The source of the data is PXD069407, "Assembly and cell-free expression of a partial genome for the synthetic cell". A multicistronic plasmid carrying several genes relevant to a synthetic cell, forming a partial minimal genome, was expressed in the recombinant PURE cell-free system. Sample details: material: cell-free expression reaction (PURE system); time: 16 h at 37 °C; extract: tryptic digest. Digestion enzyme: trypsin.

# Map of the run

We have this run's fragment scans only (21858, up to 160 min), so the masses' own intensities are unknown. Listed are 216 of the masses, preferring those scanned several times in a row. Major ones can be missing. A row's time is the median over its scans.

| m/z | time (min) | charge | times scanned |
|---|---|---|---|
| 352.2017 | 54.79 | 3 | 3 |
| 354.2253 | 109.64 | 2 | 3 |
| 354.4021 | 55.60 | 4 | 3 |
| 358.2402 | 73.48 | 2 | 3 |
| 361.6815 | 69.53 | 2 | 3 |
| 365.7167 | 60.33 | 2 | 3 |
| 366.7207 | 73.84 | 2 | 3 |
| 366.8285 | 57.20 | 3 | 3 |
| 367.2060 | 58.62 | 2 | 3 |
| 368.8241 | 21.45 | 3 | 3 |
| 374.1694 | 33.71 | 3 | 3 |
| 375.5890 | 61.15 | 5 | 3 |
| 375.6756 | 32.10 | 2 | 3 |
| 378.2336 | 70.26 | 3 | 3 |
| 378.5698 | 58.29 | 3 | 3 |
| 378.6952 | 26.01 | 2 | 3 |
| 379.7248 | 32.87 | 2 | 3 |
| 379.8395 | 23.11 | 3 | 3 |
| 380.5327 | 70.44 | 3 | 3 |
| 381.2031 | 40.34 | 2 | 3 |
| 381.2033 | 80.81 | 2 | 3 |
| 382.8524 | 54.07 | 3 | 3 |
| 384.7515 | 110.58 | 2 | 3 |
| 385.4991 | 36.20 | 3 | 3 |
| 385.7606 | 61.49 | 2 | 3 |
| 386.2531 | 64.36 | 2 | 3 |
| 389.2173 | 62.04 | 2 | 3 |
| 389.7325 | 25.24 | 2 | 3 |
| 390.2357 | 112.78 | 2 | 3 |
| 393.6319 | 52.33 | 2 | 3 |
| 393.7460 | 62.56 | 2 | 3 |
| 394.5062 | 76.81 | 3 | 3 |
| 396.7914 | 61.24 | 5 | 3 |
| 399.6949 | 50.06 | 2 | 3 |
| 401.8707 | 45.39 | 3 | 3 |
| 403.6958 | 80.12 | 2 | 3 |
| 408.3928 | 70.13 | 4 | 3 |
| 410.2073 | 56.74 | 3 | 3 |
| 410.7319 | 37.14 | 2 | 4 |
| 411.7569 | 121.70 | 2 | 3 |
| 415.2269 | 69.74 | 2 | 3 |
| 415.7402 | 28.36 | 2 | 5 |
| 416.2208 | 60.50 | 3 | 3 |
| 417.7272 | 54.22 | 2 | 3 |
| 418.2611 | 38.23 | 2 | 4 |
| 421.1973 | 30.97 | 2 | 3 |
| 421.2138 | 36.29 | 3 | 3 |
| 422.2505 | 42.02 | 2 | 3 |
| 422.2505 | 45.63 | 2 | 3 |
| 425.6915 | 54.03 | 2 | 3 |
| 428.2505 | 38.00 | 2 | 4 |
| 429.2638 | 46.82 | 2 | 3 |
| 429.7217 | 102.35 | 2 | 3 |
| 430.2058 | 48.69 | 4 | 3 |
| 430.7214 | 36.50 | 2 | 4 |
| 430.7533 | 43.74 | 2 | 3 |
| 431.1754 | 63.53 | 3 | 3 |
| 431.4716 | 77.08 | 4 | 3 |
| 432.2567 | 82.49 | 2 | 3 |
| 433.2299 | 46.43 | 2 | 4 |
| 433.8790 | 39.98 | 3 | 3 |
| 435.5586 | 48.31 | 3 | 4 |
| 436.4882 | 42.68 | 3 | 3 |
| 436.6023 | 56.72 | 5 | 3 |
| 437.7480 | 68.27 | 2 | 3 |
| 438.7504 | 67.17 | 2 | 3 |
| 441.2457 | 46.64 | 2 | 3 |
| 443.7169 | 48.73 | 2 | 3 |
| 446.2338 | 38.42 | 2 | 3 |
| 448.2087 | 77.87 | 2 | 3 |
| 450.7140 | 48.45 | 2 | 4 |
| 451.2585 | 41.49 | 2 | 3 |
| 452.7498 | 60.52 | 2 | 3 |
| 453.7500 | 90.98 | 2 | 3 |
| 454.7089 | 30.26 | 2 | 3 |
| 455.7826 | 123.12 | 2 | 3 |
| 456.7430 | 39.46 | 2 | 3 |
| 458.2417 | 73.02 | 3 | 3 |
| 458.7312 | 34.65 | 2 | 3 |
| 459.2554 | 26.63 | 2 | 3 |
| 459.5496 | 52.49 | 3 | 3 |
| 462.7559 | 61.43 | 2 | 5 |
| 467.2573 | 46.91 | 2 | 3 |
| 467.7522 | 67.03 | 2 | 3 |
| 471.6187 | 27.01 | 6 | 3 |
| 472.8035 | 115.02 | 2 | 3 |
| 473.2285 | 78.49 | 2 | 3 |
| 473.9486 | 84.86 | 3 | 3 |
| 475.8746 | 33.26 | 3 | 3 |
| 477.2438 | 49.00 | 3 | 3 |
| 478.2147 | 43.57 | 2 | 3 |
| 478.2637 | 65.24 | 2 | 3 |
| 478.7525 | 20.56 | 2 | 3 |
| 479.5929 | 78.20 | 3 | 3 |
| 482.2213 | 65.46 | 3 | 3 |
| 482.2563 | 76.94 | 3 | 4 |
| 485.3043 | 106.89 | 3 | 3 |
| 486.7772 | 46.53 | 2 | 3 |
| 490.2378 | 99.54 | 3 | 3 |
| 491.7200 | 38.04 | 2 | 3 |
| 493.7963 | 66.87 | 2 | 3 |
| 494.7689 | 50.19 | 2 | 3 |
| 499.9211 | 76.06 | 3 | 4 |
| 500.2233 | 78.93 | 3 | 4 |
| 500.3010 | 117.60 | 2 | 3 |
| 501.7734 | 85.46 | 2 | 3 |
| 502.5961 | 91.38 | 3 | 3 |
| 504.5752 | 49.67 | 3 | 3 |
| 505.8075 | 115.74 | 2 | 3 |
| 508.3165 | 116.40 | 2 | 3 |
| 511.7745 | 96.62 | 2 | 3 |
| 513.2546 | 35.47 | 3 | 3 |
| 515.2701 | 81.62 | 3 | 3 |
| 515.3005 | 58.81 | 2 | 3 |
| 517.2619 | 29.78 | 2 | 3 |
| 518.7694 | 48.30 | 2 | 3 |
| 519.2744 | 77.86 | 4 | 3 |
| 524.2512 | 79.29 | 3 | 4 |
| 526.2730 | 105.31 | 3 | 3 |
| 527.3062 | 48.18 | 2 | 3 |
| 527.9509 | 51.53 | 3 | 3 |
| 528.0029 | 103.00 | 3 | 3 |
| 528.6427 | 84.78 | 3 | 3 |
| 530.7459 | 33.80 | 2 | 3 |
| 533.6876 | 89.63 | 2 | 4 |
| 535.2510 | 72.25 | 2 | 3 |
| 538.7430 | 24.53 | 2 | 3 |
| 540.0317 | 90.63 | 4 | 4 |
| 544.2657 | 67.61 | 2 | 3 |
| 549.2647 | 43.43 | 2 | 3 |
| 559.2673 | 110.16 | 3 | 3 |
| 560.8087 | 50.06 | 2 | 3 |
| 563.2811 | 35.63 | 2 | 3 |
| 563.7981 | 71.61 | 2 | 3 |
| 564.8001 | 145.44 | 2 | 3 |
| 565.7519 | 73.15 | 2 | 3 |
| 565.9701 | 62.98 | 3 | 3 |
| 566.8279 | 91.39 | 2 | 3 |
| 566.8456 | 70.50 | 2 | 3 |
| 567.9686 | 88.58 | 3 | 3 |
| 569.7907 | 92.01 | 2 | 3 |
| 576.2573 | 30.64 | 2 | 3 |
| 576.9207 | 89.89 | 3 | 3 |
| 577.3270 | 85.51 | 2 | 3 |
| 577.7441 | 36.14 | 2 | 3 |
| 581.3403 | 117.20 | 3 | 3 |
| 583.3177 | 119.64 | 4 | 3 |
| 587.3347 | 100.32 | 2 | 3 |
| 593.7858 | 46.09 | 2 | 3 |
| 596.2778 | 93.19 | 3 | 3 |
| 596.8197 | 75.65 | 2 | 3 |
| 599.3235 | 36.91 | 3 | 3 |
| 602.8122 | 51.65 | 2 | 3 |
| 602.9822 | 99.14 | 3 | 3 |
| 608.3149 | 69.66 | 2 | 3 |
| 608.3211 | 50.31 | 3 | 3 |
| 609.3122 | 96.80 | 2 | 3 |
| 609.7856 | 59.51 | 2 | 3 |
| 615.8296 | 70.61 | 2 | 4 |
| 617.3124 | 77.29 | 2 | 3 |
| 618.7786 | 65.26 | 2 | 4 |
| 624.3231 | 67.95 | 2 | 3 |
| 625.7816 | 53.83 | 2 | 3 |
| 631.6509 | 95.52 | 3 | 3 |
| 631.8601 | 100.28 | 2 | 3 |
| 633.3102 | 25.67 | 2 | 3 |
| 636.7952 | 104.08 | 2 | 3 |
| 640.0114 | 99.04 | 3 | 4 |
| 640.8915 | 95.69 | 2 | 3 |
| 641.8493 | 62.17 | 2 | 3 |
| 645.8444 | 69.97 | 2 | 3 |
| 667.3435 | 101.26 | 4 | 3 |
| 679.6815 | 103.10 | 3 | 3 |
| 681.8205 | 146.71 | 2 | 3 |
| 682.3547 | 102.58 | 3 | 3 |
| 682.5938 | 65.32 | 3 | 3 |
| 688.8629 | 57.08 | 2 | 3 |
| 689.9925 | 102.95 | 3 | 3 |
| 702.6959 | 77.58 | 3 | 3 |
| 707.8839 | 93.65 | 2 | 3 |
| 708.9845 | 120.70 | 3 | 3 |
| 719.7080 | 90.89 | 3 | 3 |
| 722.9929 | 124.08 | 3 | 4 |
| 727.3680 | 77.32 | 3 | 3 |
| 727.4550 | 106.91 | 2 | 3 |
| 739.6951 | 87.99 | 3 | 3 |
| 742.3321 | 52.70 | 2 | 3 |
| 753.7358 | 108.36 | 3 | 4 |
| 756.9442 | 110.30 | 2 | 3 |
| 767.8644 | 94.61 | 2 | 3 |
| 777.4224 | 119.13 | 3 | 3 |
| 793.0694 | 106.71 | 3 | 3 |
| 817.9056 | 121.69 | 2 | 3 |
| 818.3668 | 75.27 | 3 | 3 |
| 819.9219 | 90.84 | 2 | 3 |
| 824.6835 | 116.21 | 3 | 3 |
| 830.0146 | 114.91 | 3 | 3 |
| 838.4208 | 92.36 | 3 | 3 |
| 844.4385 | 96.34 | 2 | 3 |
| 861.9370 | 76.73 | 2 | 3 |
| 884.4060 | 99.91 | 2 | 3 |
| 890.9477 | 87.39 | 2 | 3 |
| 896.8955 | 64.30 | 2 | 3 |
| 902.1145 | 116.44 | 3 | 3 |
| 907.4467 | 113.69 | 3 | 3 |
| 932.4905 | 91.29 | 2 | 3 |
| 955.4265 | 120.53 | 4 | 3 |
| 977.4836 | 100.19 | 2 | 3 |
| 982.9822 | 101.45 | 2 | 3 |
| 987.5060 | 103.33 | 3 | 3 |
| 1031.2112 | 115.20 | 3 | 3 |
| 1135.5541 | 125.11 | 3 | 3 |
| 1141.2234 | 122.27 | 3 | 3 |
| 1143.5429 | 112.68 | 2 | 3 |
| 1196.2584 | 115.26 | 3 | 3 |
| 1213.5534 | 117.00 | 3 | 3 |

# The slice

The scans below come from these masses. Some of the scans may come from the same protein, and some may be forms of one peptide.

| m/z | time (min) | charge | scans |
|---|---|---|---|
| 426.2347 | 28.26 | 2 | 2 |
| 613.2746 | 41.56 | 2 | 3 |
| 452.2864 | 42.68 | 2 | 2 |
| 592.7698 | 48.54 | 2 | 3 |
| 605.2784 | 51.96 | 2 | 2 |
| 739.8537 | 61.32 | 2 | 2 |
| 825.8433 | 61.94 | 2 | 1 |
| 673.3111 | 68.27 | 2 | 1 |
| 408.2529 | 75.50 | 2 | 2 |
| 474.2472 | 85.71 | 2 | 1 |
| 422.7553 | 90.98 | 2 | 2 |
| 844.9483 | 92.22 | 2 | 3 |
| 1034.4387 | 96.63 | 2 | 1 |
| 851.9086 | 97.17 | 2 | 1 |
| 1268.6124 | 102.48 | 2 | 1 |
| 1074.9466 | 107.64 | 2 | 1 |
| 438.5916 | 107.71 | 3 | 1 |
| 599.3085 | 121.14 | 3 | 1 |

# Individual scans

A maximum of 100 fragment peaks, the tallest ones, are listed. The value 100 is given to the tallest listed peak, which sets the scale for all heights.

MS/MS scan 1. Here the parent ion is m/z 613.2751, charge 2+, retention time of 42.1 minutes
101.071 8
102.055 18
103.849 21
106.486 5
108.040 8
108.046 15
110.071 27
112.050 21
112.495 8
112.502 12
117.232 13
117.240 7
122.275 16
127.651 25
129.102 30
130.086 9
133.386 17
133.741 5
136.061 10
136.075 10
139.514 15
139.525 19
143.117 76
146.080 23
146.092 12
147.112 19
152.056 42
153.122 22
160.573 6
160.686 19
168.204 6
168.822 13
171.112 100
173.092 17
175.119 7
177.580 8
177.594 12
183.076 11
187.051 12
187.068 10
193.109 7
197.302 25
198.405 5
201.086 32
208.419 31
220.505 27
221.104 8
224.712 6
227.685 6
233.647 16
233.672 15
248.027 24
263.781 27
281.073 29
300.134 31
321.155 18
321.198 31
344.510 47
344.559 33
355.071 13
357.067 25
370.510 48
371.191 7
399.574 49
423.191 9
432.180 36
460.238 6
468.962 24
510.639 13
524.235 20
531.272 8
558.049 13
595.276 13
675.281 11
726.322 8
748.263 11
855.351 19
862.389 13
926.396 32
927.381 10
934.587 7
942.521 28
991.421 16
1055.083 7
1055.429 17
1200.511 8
Candidate peptides: {"VAEAEMATM[Oxidation]EK": "99%"}
Fragment ions:
147.11	y(1)
423.19	y(3)
524.24	y(4)
595.28	y(5)
726.32	y(6)
855.35	y(7)
926.40	y(8)
1055.43	y(9)
171.11	b(2)
371.19	b(4)
129.10	y(1)-18
130.09	y(1)-17
460.24	y(4)-64
531.27	y(5)-64
862.39	y(8)-64
143.12	a(2)
102.06	imm. E

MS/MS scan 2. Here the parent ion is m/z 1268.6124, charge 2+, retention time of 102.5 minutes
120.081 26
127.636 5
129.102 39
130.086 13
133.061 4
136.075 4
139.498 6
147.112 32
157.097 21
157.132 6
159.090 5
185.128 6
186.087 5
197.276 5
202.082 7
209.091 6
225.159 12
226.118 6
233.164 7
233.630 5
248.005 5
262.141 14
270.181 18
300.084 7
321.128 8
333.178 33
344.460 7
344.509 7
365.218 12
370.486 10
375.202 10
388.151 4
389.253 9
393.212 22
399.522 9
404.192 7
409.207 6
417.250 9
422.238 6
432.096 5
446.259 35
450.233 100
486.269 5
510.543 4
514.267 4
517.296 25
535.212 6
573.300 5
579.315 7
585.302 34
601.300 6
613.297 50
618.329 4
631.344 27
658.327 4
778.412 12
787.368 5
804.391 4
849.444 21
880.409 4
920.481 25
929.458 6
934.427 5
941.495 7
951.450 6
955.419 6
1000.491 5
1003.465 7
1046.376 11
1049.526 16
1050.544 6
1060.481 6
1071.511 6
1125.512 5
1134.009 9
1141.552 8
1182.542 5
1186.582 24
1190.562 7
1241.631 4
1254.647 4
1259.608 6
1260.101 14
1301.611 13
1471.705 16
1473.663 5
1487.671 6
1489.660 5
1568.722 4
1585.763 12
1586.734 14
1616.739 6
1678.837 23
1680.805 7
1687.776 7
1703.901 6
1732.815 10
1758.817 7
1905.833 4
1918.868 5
Candidate peptides: {"GVLFNSGEFNGLDHEAAFNAIADK": "99%"}
Fragment ions:
147.11	y(1)
262.14	y(2)
333.18	y(3)
446.26	y(4)
517.30	y(5)
631.34	y(6)
778.41	y(7)
849.44	y(8)
920.48	y(9)
1049.53	y(10)
1186.58	y(11)
1301.61	y(12)
1471.71	y(14)
1585.76	y(15)
1732.82	y(16)
1918.87	y(18)
1003.47	y(19)^2+
1060.48	y(20)^2+
1134.01	y(21)^2+
1190.56	y(22)^2+
157.10	b(2)
270.18	b(3)
417.25	b(4)
618.33	b(6)
804.39	b(8)
951.45	b(9)
1487.67	b(14)
1616.74	b(15)
1687.78	b(16)
1758.82	b(17)
130.09	y(1)-17
1568.72	y(15)-17
1125.51	y(21)-17^2+
514.27	b(5)-17
601.30	b(6)-17
658.33	b(7)-17
787.37	b(8)-17
934.43	b(9)-17
129.10	a(2)
389.25	a(4)
1259.61	precursor-18^2+
1260.10	precursor-17^2+
157.13	int(AI-28)
185.13	int(AI)
186.09	int(NA)
202.08	int(NS)
375.20	int(LFN)
404.19	int(AAFN)
120.08	imm. F

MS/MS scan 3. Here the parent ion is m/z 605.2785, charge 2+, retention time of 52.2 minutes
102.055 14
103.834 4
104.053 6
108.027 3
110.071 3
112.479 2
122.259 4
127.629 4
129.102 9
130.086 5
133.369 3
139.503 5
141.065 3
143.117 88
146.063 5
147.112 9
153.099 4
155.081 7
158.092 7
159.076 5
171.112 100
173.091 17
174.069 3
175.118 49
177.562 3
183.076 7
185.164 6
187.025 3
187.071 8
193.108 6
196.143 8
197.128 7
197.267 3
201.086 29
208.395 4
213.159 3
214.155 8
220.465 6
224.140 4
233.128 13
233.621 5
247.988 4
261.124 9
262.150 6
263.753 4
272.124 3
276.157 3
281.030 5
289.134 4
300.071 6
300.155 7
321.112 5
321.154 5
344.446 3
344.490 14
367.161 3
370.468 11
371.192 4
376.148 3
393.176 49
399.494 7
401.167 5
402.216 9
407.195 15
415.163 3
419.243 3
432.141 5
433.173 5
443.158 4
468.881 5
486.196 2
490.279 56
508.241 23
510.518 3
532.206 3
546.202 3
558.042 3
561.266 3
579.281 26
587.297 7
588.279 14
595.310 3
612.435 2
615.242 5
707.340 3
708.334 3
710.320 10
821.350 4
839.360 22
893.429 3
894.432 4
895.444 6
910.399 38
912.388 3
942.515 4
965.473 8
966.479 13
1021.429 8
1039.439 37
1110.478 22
Compared with scan 1, the neutral mass is about 15.99 Da lighter. Recurring here: that scan's b(2), b(4) and y(1). Moved by the same mass: scan 1's y(3) to 407.20, y(4) to 508.24, y(5) to 579.28, y(6) to 710.32, y(7) to 839.36.
Candidate peptides: {"VAEAEMATMEK": "99%"}
Fragment ions:
147.11	y(1)
276.16	y(2)
407.20	y(3)
508.24	y(4)
579.28	y(5)
710.32	y(6)
839.36	y(7)
910.40	y(8)
1039.44	y(9)
1110.48	y(10)
171.11	b(2)
300.16	b(3)
371.19	b(4)
129.10	y(1)-18
130.09	y(1)-17
561.27	y(5)-18
821.35	y(7)-18
1021.43	y(9)-18
143.12	a(2)
155.08	int(AT-18)
173.09	int(AT)
183.08	int(AE-18)
201.09	int(AE)
272.12	int(AEA)
401.17	int(AEAE)
433.17	int(EMAT)
102.06	imm. E
104.05	imm. M

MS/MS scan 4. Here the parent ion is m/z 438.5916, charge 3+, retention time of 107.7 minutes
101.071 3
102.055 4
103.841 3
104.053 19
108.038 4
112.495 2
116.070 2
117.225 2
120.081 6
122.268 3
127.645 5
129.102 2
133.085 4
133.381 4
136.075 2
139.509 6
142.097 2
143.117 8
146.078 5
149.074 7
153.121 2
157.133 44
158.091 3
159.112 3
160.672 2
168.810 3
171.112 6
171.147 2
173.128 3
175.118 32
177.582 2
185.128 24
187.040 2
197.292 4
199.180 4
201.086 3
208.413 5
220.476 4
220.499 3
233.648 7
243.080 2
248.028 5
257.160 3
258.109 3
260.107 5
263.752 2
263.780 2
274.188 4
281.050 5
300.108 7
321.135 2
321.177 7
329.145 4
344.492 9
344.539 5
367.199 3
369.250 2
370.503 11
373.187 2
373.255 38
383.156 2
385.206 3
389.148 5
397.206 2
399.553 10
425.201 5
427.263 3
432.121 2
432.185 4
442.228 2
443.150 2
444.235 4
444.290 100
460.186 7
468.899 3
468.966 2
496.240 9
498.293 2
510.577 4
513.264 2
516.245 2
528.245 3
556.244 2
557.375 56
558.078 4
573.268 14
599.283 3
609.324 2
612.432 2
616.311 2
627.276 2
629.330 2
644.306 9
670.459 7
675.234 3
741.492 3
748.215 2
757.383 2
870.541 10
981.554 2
Candidate peptides: {"ALMQEALLAVVR": "99%"}
Fragment ions:
175.12	y(1)
274.19	y(2)
373.26	y(3)
444.29	y(4)
557.38	y(5)
670.46	y(6)
741.49	y(7)
870.54	y(8)
185.13	b(2)
573.27	b(5)
644.31	b(6)
757.38	b(7)
158.09	y(1)-17
257.16	y(2)-17
427.26	y(4)-17
556.24	b(5)-17
627.28	b(6)-17
157.13	a(2)
616.31	a(6)
143.12	int(AV-28)
171.11	int(AV)
201.09	int(EA)
258.11	int(QE)
260.11	int(MQ)
329.15	int(QEA)
369.25	int(ALLA)
373.19	int(LMQ)
389.15	int(MQE)
442.23	int(QEAL)
460.19	int(MQEA)
101.07	imm. Q
102.06	imm. E
104.05	imm. M

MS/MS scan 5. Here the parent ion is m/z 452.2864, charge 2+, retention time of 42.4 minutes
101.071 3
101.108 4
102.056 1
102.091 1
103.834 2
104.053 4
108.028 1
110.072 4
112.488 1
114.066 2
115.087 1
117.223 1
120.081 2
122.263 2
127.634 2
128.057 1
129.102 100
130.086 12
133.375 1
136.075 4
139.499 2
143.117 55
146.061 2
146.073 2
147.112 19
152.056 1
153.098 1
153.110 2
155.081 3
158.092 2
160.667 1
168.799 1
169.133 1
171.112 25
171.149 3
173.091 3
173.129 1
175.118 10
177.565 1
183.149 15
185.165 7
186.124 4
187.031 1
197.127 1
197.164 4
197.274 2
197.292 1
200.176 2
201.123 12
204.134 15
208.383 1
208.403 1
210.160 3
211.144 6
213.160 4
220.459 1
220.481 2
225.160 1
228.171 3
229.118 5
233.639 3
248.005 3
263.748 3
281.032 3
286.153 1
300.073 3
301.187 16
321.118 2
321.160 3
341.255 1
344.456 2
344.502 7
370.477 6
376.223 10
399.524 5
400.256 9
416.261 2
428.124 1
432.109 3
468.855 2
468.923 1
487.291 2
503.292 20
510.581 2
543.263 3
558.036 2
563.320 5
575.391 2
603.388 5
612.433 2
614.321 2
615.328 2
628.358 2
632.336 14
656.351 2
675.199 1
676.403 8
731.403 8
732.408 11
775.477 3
Candidate peptides: {"KVIYVPGK": "99%"}
Fragment ions:
147.11	y(1)
204.13	y(2)
301.19	y(3)
400.26	y(4)
563.32	y(5)
676.40	y(6)
775.48	y(7)
228.17	b(2)
341.26	b(3)
603.39	b(5)
129.10	y(1)-18
130.09	y(1)-17
186.12	y(2)-18
210.16	b(2)-18
211.14	b(2)-17
487.29	b(4)-17
101.11	a(1)
200.18	a(2)
575.39	a(5)
376.22	int(VIY)
136.08	imm. Y
Probably co-isolated: AVVESIQR [z=2] - b(2) 171.11, y(1) 175.12, y(3) 416.26, y(4) 503.29, y(5) 632.34, y(6) 731.40

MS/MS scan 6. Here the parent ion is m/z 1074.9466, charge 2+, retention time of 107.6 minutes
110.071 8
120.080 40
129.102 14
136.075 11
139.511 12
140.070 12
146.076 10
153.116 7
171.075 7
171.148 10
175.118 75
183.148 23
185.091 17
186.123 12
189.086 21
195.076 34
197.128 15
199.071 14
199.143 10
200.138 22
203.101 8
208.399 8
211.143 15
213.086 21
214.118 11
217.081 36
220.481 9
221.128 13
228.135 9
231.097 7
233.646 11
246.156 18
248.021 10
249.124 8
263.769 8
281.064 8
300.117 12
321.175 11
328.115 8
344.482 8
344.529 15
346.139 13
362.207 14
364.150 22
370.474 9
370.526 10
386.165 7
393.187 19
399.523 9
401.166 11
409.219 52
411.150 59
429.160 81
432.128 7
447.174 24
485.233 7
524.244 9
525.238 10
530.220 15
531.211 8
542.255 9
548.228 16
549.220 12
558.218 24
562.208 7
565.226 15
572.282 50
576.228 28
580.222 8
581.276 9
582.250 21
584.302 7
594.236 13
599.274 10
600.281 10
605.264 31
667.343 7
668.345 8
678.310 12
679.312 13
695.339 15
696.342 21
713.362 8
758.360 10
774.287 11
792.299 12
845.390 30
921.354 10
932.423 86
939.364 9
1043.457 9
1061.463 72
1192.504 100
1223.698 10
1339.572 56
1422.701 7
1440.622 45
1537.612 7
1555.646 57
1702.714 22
Candidate peptides: {"ETDTFDTFMESSWYYAR": "99%"}
Fragment ions:
175.12	y(1)
246.16	y(2)
409.22	y(3)
572.28	y(4)
758.36	y(5)
845.39	y(6)
932.42	y(7)
1061.46	y(8)
1192.50	y(9)
1339.57	y(10)
1440.62	y(11)
1555.65	y(12)
1702.71	y(13)
231.10	b(2)
447.17	b(4)
594.24	b(5)
1043.46	y(8)-18
213.09	b(2)-18
328.12	b(3)-18
429.16	b(4)-18
576.23	b(5)-18
792.30	b(7)-18
939.36	b(8)-18
203.10	a(2)
189.09	int(TD-28)
199.07	int(TD-18)
217.08	int(TD)
221.13	int(TF-28)
249.12	int(TF)
346.14	int(DTF-18)
364.15	int(DTF)
120.08	imm. F
136.08	imm. Y

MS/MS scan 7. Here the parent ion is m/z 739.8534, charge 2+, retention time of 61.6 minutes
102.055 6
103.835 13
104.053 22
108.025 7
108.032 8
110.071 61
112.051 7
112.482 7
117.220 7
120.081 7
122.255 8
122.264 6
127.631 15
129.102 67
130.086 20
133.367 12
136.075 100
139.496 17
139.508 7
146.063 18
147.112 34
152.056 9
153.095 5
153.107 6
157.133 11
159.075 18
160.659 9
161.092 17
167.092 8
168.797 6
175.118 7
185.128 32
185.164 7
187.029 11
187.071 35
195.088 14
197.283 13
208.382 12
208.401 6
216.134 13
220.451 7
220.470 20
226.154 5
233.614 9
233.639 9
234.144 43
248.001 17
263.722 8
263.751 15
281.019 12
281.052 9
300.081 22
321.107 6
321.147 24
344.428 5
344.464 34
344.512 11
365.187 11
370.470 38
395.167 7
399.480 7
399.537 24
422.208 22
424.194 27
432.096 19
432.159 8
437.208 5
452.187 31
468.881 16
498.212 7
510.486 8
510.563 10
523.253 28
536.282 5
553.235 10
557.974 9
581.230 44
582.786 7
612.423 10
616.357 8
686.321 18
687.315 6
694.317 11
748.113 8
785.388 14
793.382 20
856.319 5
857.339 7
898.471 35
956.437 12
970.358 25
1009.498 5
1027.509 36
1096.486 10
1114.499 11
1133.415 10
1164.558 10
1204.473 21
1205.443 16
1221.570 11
Candidate peptides: {"DAAGHELVYTGMSK": "99%"}
Fragment ions:
147.11	y(1)
234.14	y(2)
365.19	y(3)
422.21	y(4)
523.25	y(5)
686.32	y(6)
785.39	y(7)
898.47	y(8)
1027.51	y(9)
1164.56	y(10)
582.79	y(10)^2+
1221.57	y(11)
187.07	b(2)
452.19	b(5)
581.23	b(6)
694.32	b(7)
793.38	b(8)
956.44	b(9)
1114.50	b(11)
129.10	y(1)-18
130.09	y(1)-17
216.13	y(2)-18
1009.50	y(9)-18
1096.49	b(11)-18
159.08	a(2)
424.19	a(5)
553.24	a(6)
167.09	int(GH-28)
195.09	int(GH)
395.17	int(AGHE)
102.06	imm. E
104.05	imm. M
110.07	imm. H
136.08	imm. Y

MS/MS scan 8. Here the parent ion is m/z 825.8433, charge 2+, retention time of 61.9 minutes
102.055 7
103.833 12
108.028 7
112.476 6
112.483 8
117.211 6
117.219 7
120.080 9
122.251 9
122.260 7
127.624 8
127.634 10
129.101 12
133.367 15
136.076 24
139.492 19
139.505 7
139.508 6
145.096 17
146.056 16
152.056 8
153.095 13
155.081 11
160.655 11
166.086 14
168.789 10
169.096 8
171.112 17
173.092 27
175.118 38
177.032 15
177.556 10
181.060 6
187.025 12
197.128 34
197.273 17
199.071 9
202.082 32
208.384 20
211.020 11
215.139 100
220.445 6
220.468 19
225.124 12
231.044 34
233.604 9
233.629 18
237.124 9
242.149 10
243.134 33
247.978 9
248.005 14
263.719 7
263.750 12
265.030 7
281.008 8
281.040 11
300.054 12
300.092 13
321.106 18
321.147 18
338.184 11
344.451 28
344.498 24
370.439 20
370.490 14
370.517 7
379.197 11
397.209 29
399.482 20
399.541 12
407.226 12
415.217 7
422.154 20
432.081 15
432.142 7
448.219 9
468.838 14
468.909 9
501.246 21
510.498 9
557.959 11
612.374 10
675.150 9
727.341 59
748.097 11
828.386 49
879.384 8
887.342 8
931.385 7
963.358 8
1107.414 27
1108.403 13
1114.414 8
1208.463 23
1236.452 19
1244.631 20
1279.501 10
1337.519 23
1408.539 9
Candidate peptides: {"ELATC[Glutathione]TPEYYR": "90%"}
Fragment ions:
175.12	y(1)
338.18	y(2)
501.25	y(3)
727.34	y(5)
828.39	y(6)
1236.45	y(7)
1337.52	y(8)
1408.54	y(9)
243.13	b(2)
415.22	b(4)
225.12	b(2)-18
397.21	b(4)-18
102.06	a(1)
215.14	a(2)
136.08	imm. Y

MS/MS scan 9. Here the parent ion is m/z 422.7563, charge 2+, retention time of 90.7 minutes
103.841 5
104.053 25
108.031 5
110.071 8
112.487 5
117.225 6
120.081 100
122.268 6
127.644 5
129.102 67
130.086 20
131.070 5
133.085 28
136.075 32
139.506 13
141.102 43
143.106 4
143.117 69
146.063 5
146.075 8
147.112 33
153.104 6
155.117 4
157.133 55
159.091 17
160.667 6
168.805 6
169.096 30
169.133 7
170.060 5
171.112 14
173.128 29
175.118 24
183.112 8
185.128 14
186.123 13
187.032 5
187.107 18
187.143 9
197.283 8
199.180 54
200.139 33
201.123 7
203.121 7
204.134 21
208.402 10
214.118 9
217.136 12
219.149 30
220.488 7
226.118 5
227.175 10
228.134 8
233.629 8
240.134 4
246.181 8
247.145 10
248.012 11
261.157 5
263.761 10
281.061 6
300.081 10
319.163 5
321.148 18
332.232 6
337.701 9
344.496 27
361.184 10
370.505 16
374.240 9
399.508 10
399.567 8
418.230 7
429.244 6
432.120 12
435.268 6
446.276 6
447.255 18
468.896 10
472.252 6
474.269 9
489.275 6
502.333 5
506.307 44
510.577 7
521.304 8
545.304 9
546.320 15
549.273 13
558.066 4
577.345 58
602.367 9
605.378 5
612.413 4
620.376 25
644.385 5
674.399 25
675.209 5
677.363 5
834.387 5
Candidate peptides: {"[Gln->pyro-Glu]-QKVAFIR": "60%"}
Fragment ions:
175.12	y(1)
435.27	y(3)
506.31	y(4)
605.38	y(5)
240.13	b(2)
489.28	y(4)-17
120.08	imm. F
Probably co-isolated: FVNILMVDGKK [z=3] - y(1) 147.11, b(2) 247.15, b(3) 361.18, y(4) 447.26, b(4) 474.27, y(5) 546.32, y(6) 677.36

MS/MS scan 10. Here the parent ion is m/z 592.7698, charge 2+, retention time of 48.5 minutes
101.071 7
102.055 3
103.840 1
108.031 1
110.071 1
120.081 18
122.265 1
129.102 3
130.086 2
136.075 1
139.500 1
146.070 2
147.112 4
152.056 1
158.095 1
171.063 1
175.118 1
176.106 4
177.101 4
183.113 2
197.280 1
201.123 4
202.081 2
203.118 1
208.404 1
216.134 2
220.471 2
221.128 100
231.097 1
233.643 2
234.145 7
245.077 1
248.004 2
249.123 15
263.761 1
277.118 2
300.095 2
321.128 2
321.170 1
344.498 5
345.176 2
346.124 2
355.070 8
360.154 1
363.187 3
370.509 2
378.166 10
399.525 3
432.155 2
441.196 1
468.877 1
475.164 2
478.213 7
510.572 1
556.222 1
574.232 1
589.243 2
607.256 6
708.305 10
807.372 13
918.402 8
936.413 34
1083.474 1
Candidate peptides: {"TFEVTEDESK": "99%"}
Fragment ions:
147.11	y(1)
234.15	y(2)
363.19	y(3)
478.21	y(4)
607.26	y(5)
708.31	y(6)
807.37	y(7)
936.41	y(8)
1083.47	y(9)
249.12	b(2)
378.17	b(3)
129.10	y(1)-18
130.09	y(1)-17
216.13	y(2)-18
345.18	y(3)-18
589.24	y(5)-18
918.40	y(8)-18
360.15	b(3)-18
221.13	a(2)
183.11	int(VT-18)
201.12	int(VT)
231.10	int(TE)
245.08	int(ED)
277.12	int(FE)
346.12	int(TED)
475.16	int(TEDE)
102.06	imm. E
120.08	imm. F

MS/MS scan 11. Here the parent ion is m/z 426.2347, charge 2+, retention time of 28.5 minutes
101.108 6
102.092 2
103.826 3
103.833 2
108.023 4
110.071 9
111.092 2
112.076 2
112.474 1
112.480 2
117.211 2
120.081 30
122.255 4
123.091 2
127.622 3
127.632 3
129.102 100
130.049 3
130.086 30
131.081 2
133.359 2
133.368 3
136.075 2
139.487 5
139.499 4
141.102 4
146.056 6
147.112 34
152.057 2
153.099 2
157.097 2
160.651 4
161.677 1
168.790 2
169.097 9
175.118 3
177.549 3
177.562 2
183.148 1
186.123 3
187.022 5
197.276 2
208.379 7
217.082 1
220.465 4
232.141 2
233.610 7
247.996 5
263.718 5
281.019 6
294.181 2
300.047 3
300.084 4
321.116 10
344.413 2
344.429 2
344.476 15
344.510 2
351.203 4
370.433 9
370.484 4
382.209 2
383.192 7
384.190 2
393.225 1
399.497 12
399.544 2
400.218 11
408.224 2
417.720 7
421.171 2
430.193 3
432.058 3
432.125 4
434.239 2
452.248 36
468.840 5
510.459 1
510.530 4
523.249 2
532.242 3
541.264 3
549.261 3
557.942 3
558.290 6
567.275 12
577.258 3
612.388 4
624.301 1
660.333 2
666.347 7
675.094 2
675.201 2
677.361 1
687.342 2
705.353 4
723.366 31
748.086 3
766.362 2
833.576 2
Candidate peptides: {"KGVDTGFK": "99%"}
Fragment ions:
147.11	y(1)
294.18	y(2)
351.20	y(3)
452.25	y(4)
567.28	y(5)
666.35	y(6)
723.37	y(7)
186.12	b(2)
400.22	b(4)
558.29	b(6)
705.35	b(7)
129.10	y(1)-18
130.09	y(1)-17
434.24	y(4)-18
549.26	y(5)-18
169.10	b(2)-17
382.21	b(4)-18
383.19	b(4)-17
541.26	b(6)-17
687.34	b(7)-18
101.11	a(1)
677.36	a(7)
417.72	precursor-17^2+
157.10	int(GV)
217.08	int(DT)
421.17	int(DTGF)
120.08	imm. F

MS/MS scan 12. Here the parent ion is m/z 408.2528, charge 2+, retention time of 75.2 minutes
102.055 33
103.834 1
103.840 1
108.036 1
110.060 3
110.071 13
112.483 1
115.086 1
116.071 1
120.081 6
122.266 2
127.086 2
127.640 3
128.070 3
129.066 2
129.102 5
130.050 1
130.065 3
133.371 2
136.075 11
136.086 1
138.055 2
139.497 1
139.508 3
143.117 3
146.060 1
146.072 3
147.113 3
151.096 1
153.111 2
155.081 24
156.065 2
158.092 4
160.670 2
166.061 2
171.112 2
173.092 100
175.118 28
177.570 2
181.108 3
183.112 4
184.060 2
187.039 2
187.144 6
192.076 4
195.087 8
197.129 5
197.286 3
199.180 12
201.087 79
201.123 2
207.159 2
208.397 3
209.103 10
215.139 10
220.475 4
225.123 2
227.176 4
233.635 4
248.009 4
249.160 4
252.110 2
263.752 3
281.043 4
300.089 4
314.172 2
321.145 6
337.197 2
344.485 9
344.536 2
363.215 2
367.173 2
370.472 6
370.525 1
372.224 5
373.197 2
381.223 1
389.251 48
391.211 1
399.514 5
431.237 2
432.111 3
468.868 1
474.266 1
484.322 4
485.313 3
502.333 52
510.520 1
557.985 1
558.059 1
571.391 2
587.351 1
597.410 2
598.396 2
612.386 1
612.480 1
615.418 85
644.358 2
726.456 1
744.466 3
Candidate peptides: {"EALLNKK": "60%", "AELLNKK": "10%"}
The order of two neighbouring residues is in doubt.
Fragment ions, assuming the first:
147.11	y(1)
389.25	y(3)
502.33	y(4)
615.42	y(5)
201.09	b(2)
314.17	b(3)
129.10	y(1)-18
372.22	y(3)-17
484.32	y(4)-18
485.31	y(4)-17
598.40	y(5)-17
102.06	a(1)
173.09	a(2)
199.18	int(LL-28)
227.18	int(LL)

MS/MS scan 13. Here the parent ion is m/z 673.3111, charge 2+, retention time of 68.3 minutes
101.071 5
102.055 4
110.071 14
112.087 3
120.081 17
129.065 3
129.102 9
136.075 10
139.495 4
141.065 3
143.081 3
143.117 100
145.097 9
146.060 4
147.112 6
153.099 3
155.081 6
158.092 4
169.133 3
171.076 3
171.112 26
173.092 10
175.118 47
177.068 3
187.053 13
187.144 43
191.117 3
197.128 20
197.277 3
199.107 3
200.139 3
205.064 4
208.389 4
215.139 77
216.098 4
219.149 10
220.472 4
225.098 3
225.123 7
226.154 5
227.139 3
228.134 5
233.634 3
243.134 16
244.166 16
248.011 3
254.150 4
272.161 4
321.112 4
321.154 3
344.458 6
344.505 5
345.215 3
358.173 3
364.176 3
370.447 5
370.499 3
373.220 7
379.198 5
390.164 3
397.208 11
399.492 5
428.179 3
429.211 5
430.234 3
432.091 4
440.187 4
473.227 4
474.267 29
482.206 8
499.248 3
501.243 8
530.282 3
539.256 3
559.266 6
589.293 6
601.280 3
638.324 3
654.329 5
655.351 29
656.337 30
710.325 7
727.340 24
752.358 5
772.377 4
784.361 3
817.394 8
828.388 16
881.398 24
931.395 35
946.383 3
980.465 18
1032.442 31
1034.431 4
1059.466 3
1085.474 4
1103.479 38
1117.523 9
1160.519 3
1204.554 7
Against scan 8, the neutral mass is about 305.06 Da lighter. Shared peaks include that scan's b(2), y(1), y(3), y(5) and y(6). Moved by the same mass: that scan's y(7) to 931.40, y(8) to 1032.44, y(9) to 1103.48.
Candidate peptides: {"ELATCTPEYYR": "99%"}
Fragment ions:
175.12	y(1)
501.24	y(3)
727.34	y(5)
364.18	y(5)^2+
828.39	y(6)
931.40	y(7)
1032.44	y(8)
1103.48	y(9)
243.13	b(2)
158.09	y(1)-17
321.15	y(2)-17
1085.47	y(9)-18
225.12	b(2)-18
397.21	b(4)-18
102.06	a(1)
215.14	a(2)
390.16	int(PEY)
112.09	imm. R-17
136.08	imm. Y

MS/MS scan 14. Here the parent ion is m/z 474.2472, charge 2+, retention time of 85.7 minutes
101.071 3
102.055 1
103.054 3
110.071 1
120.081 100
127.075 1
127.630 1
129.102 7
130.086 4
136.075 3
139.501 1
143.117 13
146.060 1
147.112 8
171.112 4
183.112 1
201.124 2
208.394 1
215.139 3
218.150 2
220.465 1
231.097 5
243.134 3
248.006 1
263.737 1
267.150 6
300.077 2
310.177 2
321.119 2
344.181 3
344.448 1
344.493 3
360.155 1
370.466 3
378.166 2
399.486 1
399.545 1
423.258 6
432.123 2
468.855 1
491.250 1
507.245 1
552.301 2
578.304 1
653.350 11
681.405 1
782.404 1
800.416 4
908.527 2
Candidate peptides: {"FFTELYK": "99%"}
Fragment ions:
147.11	y(1)
310.18	y(2)
423.26	y(3)
552.30	y(4)
653.35	y(5)
800.42	y(6)
129.10	y(1)-18
130.09	y(1)-17
782.40	y(6)-18
267.15	a(2)
215.14	int(EL-28)
231.10	int(TE)
243.13	int(EL)
344.18	int(TEL)
360.16	int(FTE-18)
378.17	int(FTE)
491.25	int(FTEL)
507.25	int(TELY)
102.06	imm. E
120.08	imm. F
136.08	imm. Y

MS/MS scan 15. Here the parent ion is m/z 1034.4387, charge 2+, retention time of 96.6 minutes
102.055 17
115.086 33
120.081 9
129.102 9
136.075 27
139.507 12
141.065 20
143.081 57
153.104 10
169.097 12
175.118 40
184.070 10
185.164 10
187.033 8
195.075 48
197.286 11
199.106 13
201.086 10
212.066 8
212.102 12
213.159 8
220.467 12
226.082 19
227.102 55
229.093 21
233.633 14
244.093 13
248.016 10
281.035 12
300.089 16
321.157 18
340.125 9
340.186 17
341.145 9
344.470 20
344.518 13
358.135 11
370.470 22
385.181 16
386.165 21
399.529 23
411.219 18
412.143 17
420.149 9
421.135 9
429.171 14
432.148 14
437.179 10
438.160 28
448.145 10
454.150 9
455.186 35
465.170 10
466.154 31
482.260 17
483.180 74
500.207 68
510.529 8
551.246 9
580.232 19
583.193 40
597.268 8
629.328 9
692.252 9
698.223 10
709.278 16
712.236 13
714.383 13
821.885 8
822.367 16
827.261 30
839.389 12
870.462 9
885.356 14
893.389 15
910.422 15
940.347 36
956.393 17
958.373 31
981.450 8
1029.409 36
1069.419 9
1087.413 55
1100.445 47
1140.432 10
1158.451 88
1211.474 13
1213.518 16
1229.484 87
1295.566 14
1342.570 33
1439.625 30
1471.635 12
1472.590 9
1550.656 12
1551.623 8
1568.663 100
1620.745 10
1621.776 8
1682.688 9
Candidate peptides: {"AAENNPELAAFIDEC[Glutathione]R": "90%"}
Fragment ions:
175.12	y(1)
583.19	y(2)
712.24	y(3)
827.26	y(4)
940.35	y(5)
1087.41	y(6)
1158.45	y(7)
1229.48	y(8)
1342.57	y(9)
1568.66	y(11)
143.08	b(2)
386.17	b(4)
500.21	b(5)
839.39	b(8)
910.42	b(9)
981.45	b(10)
1140.43	y(7)-18
1211.47	y(8)-18
1550.66	y(11)-18
483.18	b(5)-17
580.23	b(6)-17
709.28	b(7)-17
893.39	b(9)-17
115.09	a(2)
199.11	int(PE-28)
201.09	int(AE)
212.10	int(NP)
226.08	int(EN-18)
227.10	int(PE)
229.09	int(NN)
244.09	int(EN)
340.13	int(ENN-18)
340.19	int(PEL)
341.15	int(NPE)
358.14	int(ENN)
411.22	int(PELA)
429.17	int(AENN)
455.19	int(ENNP)
482.26	int(PELAA)
629.33	int(PELAAF)
102.06	imm. E
120.08	imm. F

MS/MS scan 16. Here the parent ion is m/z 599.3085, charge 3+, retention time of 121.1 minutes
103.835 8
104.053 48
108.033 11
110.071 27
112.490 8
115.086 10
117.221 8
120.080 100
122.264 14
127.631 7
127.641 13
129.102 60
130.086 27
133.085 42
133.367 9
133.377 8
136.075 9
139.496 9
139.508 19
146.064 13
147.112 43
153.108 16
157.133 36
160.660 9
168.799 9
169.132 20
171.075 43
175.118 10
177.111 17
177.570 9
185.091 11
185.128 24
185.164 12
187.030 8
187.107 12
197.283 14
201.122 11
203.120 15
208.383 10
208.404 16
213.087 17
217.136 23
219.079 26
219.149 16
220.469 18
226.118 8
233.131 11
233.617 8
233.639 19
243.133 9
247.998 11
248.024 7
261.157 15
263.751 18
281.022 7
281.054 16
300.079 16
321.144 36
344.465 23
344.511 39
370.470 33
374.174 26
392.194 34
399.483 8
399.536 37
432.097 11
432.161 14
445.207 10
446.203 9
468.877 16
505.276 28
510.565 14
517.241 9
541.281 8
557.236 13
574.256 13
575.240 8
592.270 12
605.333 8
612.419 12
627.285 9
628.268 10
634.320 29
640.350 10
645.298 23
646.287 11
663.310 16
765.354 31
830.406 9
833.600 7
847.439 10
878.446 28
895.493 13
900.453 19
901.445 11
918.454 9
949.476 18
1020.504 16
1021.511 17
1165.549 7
Candidate peptides: {"QTFNTAIAAIMELMNK": "99%"}
Fragment ions:
147.11	y(1)
261.16	y(2)
392.19	y(3)
505.28	y(4)
634.32	y(5)
765.35	y(6)
878.45	y(7)
949.48	y(8)
1020.50	y(9)
592.27	b(5)
663.31	b(6)
847.44	b(8)
918.45	b(9)
129.10	y(1)-18
130.09	y(1)-17
374.17	y(6)-18^2+
213.09	b(2)-17
574.26	b(5)-18
575.24	b(5)-17
645.30	b(6)-18
646.29	b(6)-17
830.41	b(8)-17
900.45	b(9)-18
901.45	b(9)-17
445.21	int(AIME)
104.05	imm. M
120.08	imm. F
1021.51	y(9) isotope

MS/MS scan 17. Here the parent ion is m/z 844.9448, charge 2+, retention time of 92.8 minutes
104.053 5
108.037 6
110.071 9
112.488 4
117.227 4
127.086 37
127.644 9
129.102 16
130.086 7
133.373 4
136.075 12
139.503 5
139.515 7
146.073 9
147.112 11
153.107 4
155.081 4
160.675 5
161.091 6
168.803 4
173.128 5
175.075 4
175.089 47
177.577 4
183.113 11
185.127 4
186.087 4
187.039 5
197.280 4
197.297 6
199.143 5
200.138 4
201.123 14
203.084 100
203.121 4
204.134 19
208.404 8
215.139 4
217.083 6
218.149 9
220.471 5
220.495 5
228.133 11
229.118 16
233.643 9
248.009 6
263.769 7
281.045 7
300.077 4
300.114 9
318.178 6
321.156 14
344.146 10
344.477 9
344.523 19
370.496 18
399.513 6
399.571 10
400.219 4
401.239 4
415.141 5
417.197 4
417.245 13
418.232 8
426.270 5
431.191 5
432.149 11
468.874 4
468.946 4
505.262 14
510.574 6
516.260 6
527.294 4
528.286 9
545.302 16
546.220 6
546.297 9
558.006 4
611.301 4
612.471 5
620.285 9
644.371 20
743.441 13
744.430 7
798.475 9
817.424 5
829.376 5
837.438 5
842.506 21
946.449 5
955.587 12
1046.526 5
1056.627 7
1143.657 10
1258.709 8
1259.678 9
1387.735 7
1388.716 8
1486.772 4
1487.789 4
Candidate peptides: {"AMVEDSTLVVVQVNGK": "99%"}
Fragment ions:
147.11	y(1)
204.13	y(2)
318.18	y(3)
417.25	y(4)
545.30	y(5)
644.37	y(6)
743.44	y(7)
842.51	y(8)
955.59	y(9)
1056.63	y(10)
1143.66	y(11)
1258.71	y(12)
1387.74	y(13)
203.08	b(2)
431.19	b(4)
546.22	b(5)
946.45	b(9)
129.10	y(1)-18
130.09	y(1)-17
400.22	y(4)-17
829.38	b(8)-18
175.09	a(2)
344.15	int(VED)
401.24	int(STLV)
417.20	int(DSTL)
426.27	int(VVVQ)
104.05	imm. M

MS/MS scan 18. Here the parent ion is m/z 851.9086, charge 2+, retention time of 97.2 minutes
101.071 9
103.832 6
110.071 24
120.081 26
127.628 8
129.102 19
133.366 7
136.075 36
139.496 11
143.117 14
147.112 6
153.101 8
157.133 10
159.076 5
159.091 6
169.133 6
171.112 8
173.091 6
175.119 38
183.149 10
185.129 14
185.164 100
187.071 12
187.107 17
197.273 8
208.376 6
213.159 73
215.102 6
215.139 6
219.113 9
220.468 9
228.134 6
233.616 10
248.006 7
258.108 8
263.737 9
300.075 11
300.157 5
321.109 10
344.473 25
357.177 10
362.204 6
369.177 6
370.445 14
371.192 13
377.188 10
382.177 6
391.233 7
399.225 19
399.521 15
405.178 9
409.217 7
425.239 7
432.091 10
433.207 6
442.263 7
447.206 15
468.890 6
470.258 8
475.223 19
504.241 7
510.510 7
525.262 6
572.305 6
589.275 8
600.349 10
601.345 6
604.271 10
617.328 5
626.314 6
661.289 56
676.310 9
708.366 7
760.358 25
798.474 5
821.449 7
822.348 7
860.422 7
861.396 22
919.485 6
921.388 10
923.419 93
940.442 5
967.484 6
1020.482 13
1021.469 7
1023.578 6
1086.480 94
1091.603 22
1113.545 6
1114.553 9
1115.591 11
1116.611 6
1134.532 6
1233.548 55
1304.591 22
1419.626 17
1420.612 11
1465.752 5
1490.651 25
Candidate peptides: {"VLADAFYYVGENGER": "99%"}
Fragment ions:
175.12	y(1)
475.22	y(4)
604.27	y(5)
661.29	y(6)
760.36	y(7)
923.42	y(8)
1086.48	y(9)
1233.55	y(10)
1304.59	y(11)
1419.63	y(12)
1490.65	y(13)
213.16	b(2)
399.23	b(4)
470.26	b(5)
617.33	b(6)
185.16	a(2)
442.26	a(5)
157.13	int(LA-28)
159.08	int(AD-28)
185.13	int(LA)
187.07	int(AD)
219.11	int(AF)
258.11	int(ADA)
300.16	int(LAD)
371.19	int(LADA)
382.18	int(AFY)
405.18	int(ADAF)
120.08	imm. F
136.08	imm. Y

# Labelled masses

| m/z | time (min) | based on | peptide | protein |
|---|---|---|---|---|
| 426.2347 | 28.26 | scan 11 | KGVDTGFK | leuS |
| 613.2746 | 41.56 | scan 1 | VAEAEMATM[Oxidation]EK | leuS |
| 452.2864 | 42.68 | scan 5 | KVIYVPGK | leuS |
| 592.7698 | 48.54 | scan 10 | TFEVTEDESK | leuS |
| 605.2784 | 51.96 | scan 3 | VAEAEMATMEK | leuS |
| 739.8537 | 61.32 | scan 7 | DAAGHELVYTGMSK | leuS |
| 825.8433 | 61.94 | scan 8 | ELATC[Glutathione]TPEYYR | leuS |
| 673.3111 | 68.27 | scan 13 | ELATCTPEYYR | leuS |
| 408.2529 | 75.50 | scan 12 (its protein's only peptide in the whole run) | EALLNKK (uncertain) | Nodulation protein E (Q8XAM5), if the peptide is right (rests on one peptide) |
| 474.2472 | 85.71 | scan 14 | FFTELYK | leuS |
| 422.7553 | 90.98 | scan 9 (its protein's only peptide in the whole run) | [Gln->pyro-Glu]-QKVAFIR (uncertain) | Phage tail tape measure protein (A0AAN1E4U2), if the peptide is right (rests on one peptide) |
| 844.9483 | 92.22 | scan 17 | AMVEDSTLVVVQVNGK | leuS |
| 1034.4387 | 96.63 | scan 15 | AAENNPELAAFIDEC[Glutathione]R | leuS |
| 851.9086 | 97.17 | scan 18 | VLADAFYYVGENGER | leuS |
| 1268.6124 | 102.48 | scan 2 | GVLFNSGEFNGLDHEAAFNAIADK | leuS |
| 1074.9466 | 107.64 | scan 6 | ETDTFDTFMESSWYYAR | leuS |
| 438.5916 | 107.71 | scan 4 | ALMQEALLAVVR | leuS |
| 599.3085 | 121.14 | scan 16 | QTFNTAIAAIMELMNK | leuS |

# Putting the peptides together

- Scans 1, 2, 3, 4, 5, 6, 7, 8, 10, 11, 13, 14, 15, 16, 17 and 18: 14 peptides of Leucine--tRNA ligase (leuS, P07813, Escherichia coli). These scans cover residues 23-32, 124-134, 139-145, 271-286, 290-308, 379-402, 486-502, 569-583, 606-619, 720-735, 748-759, 794-809 and 846-853 of its 860 residues.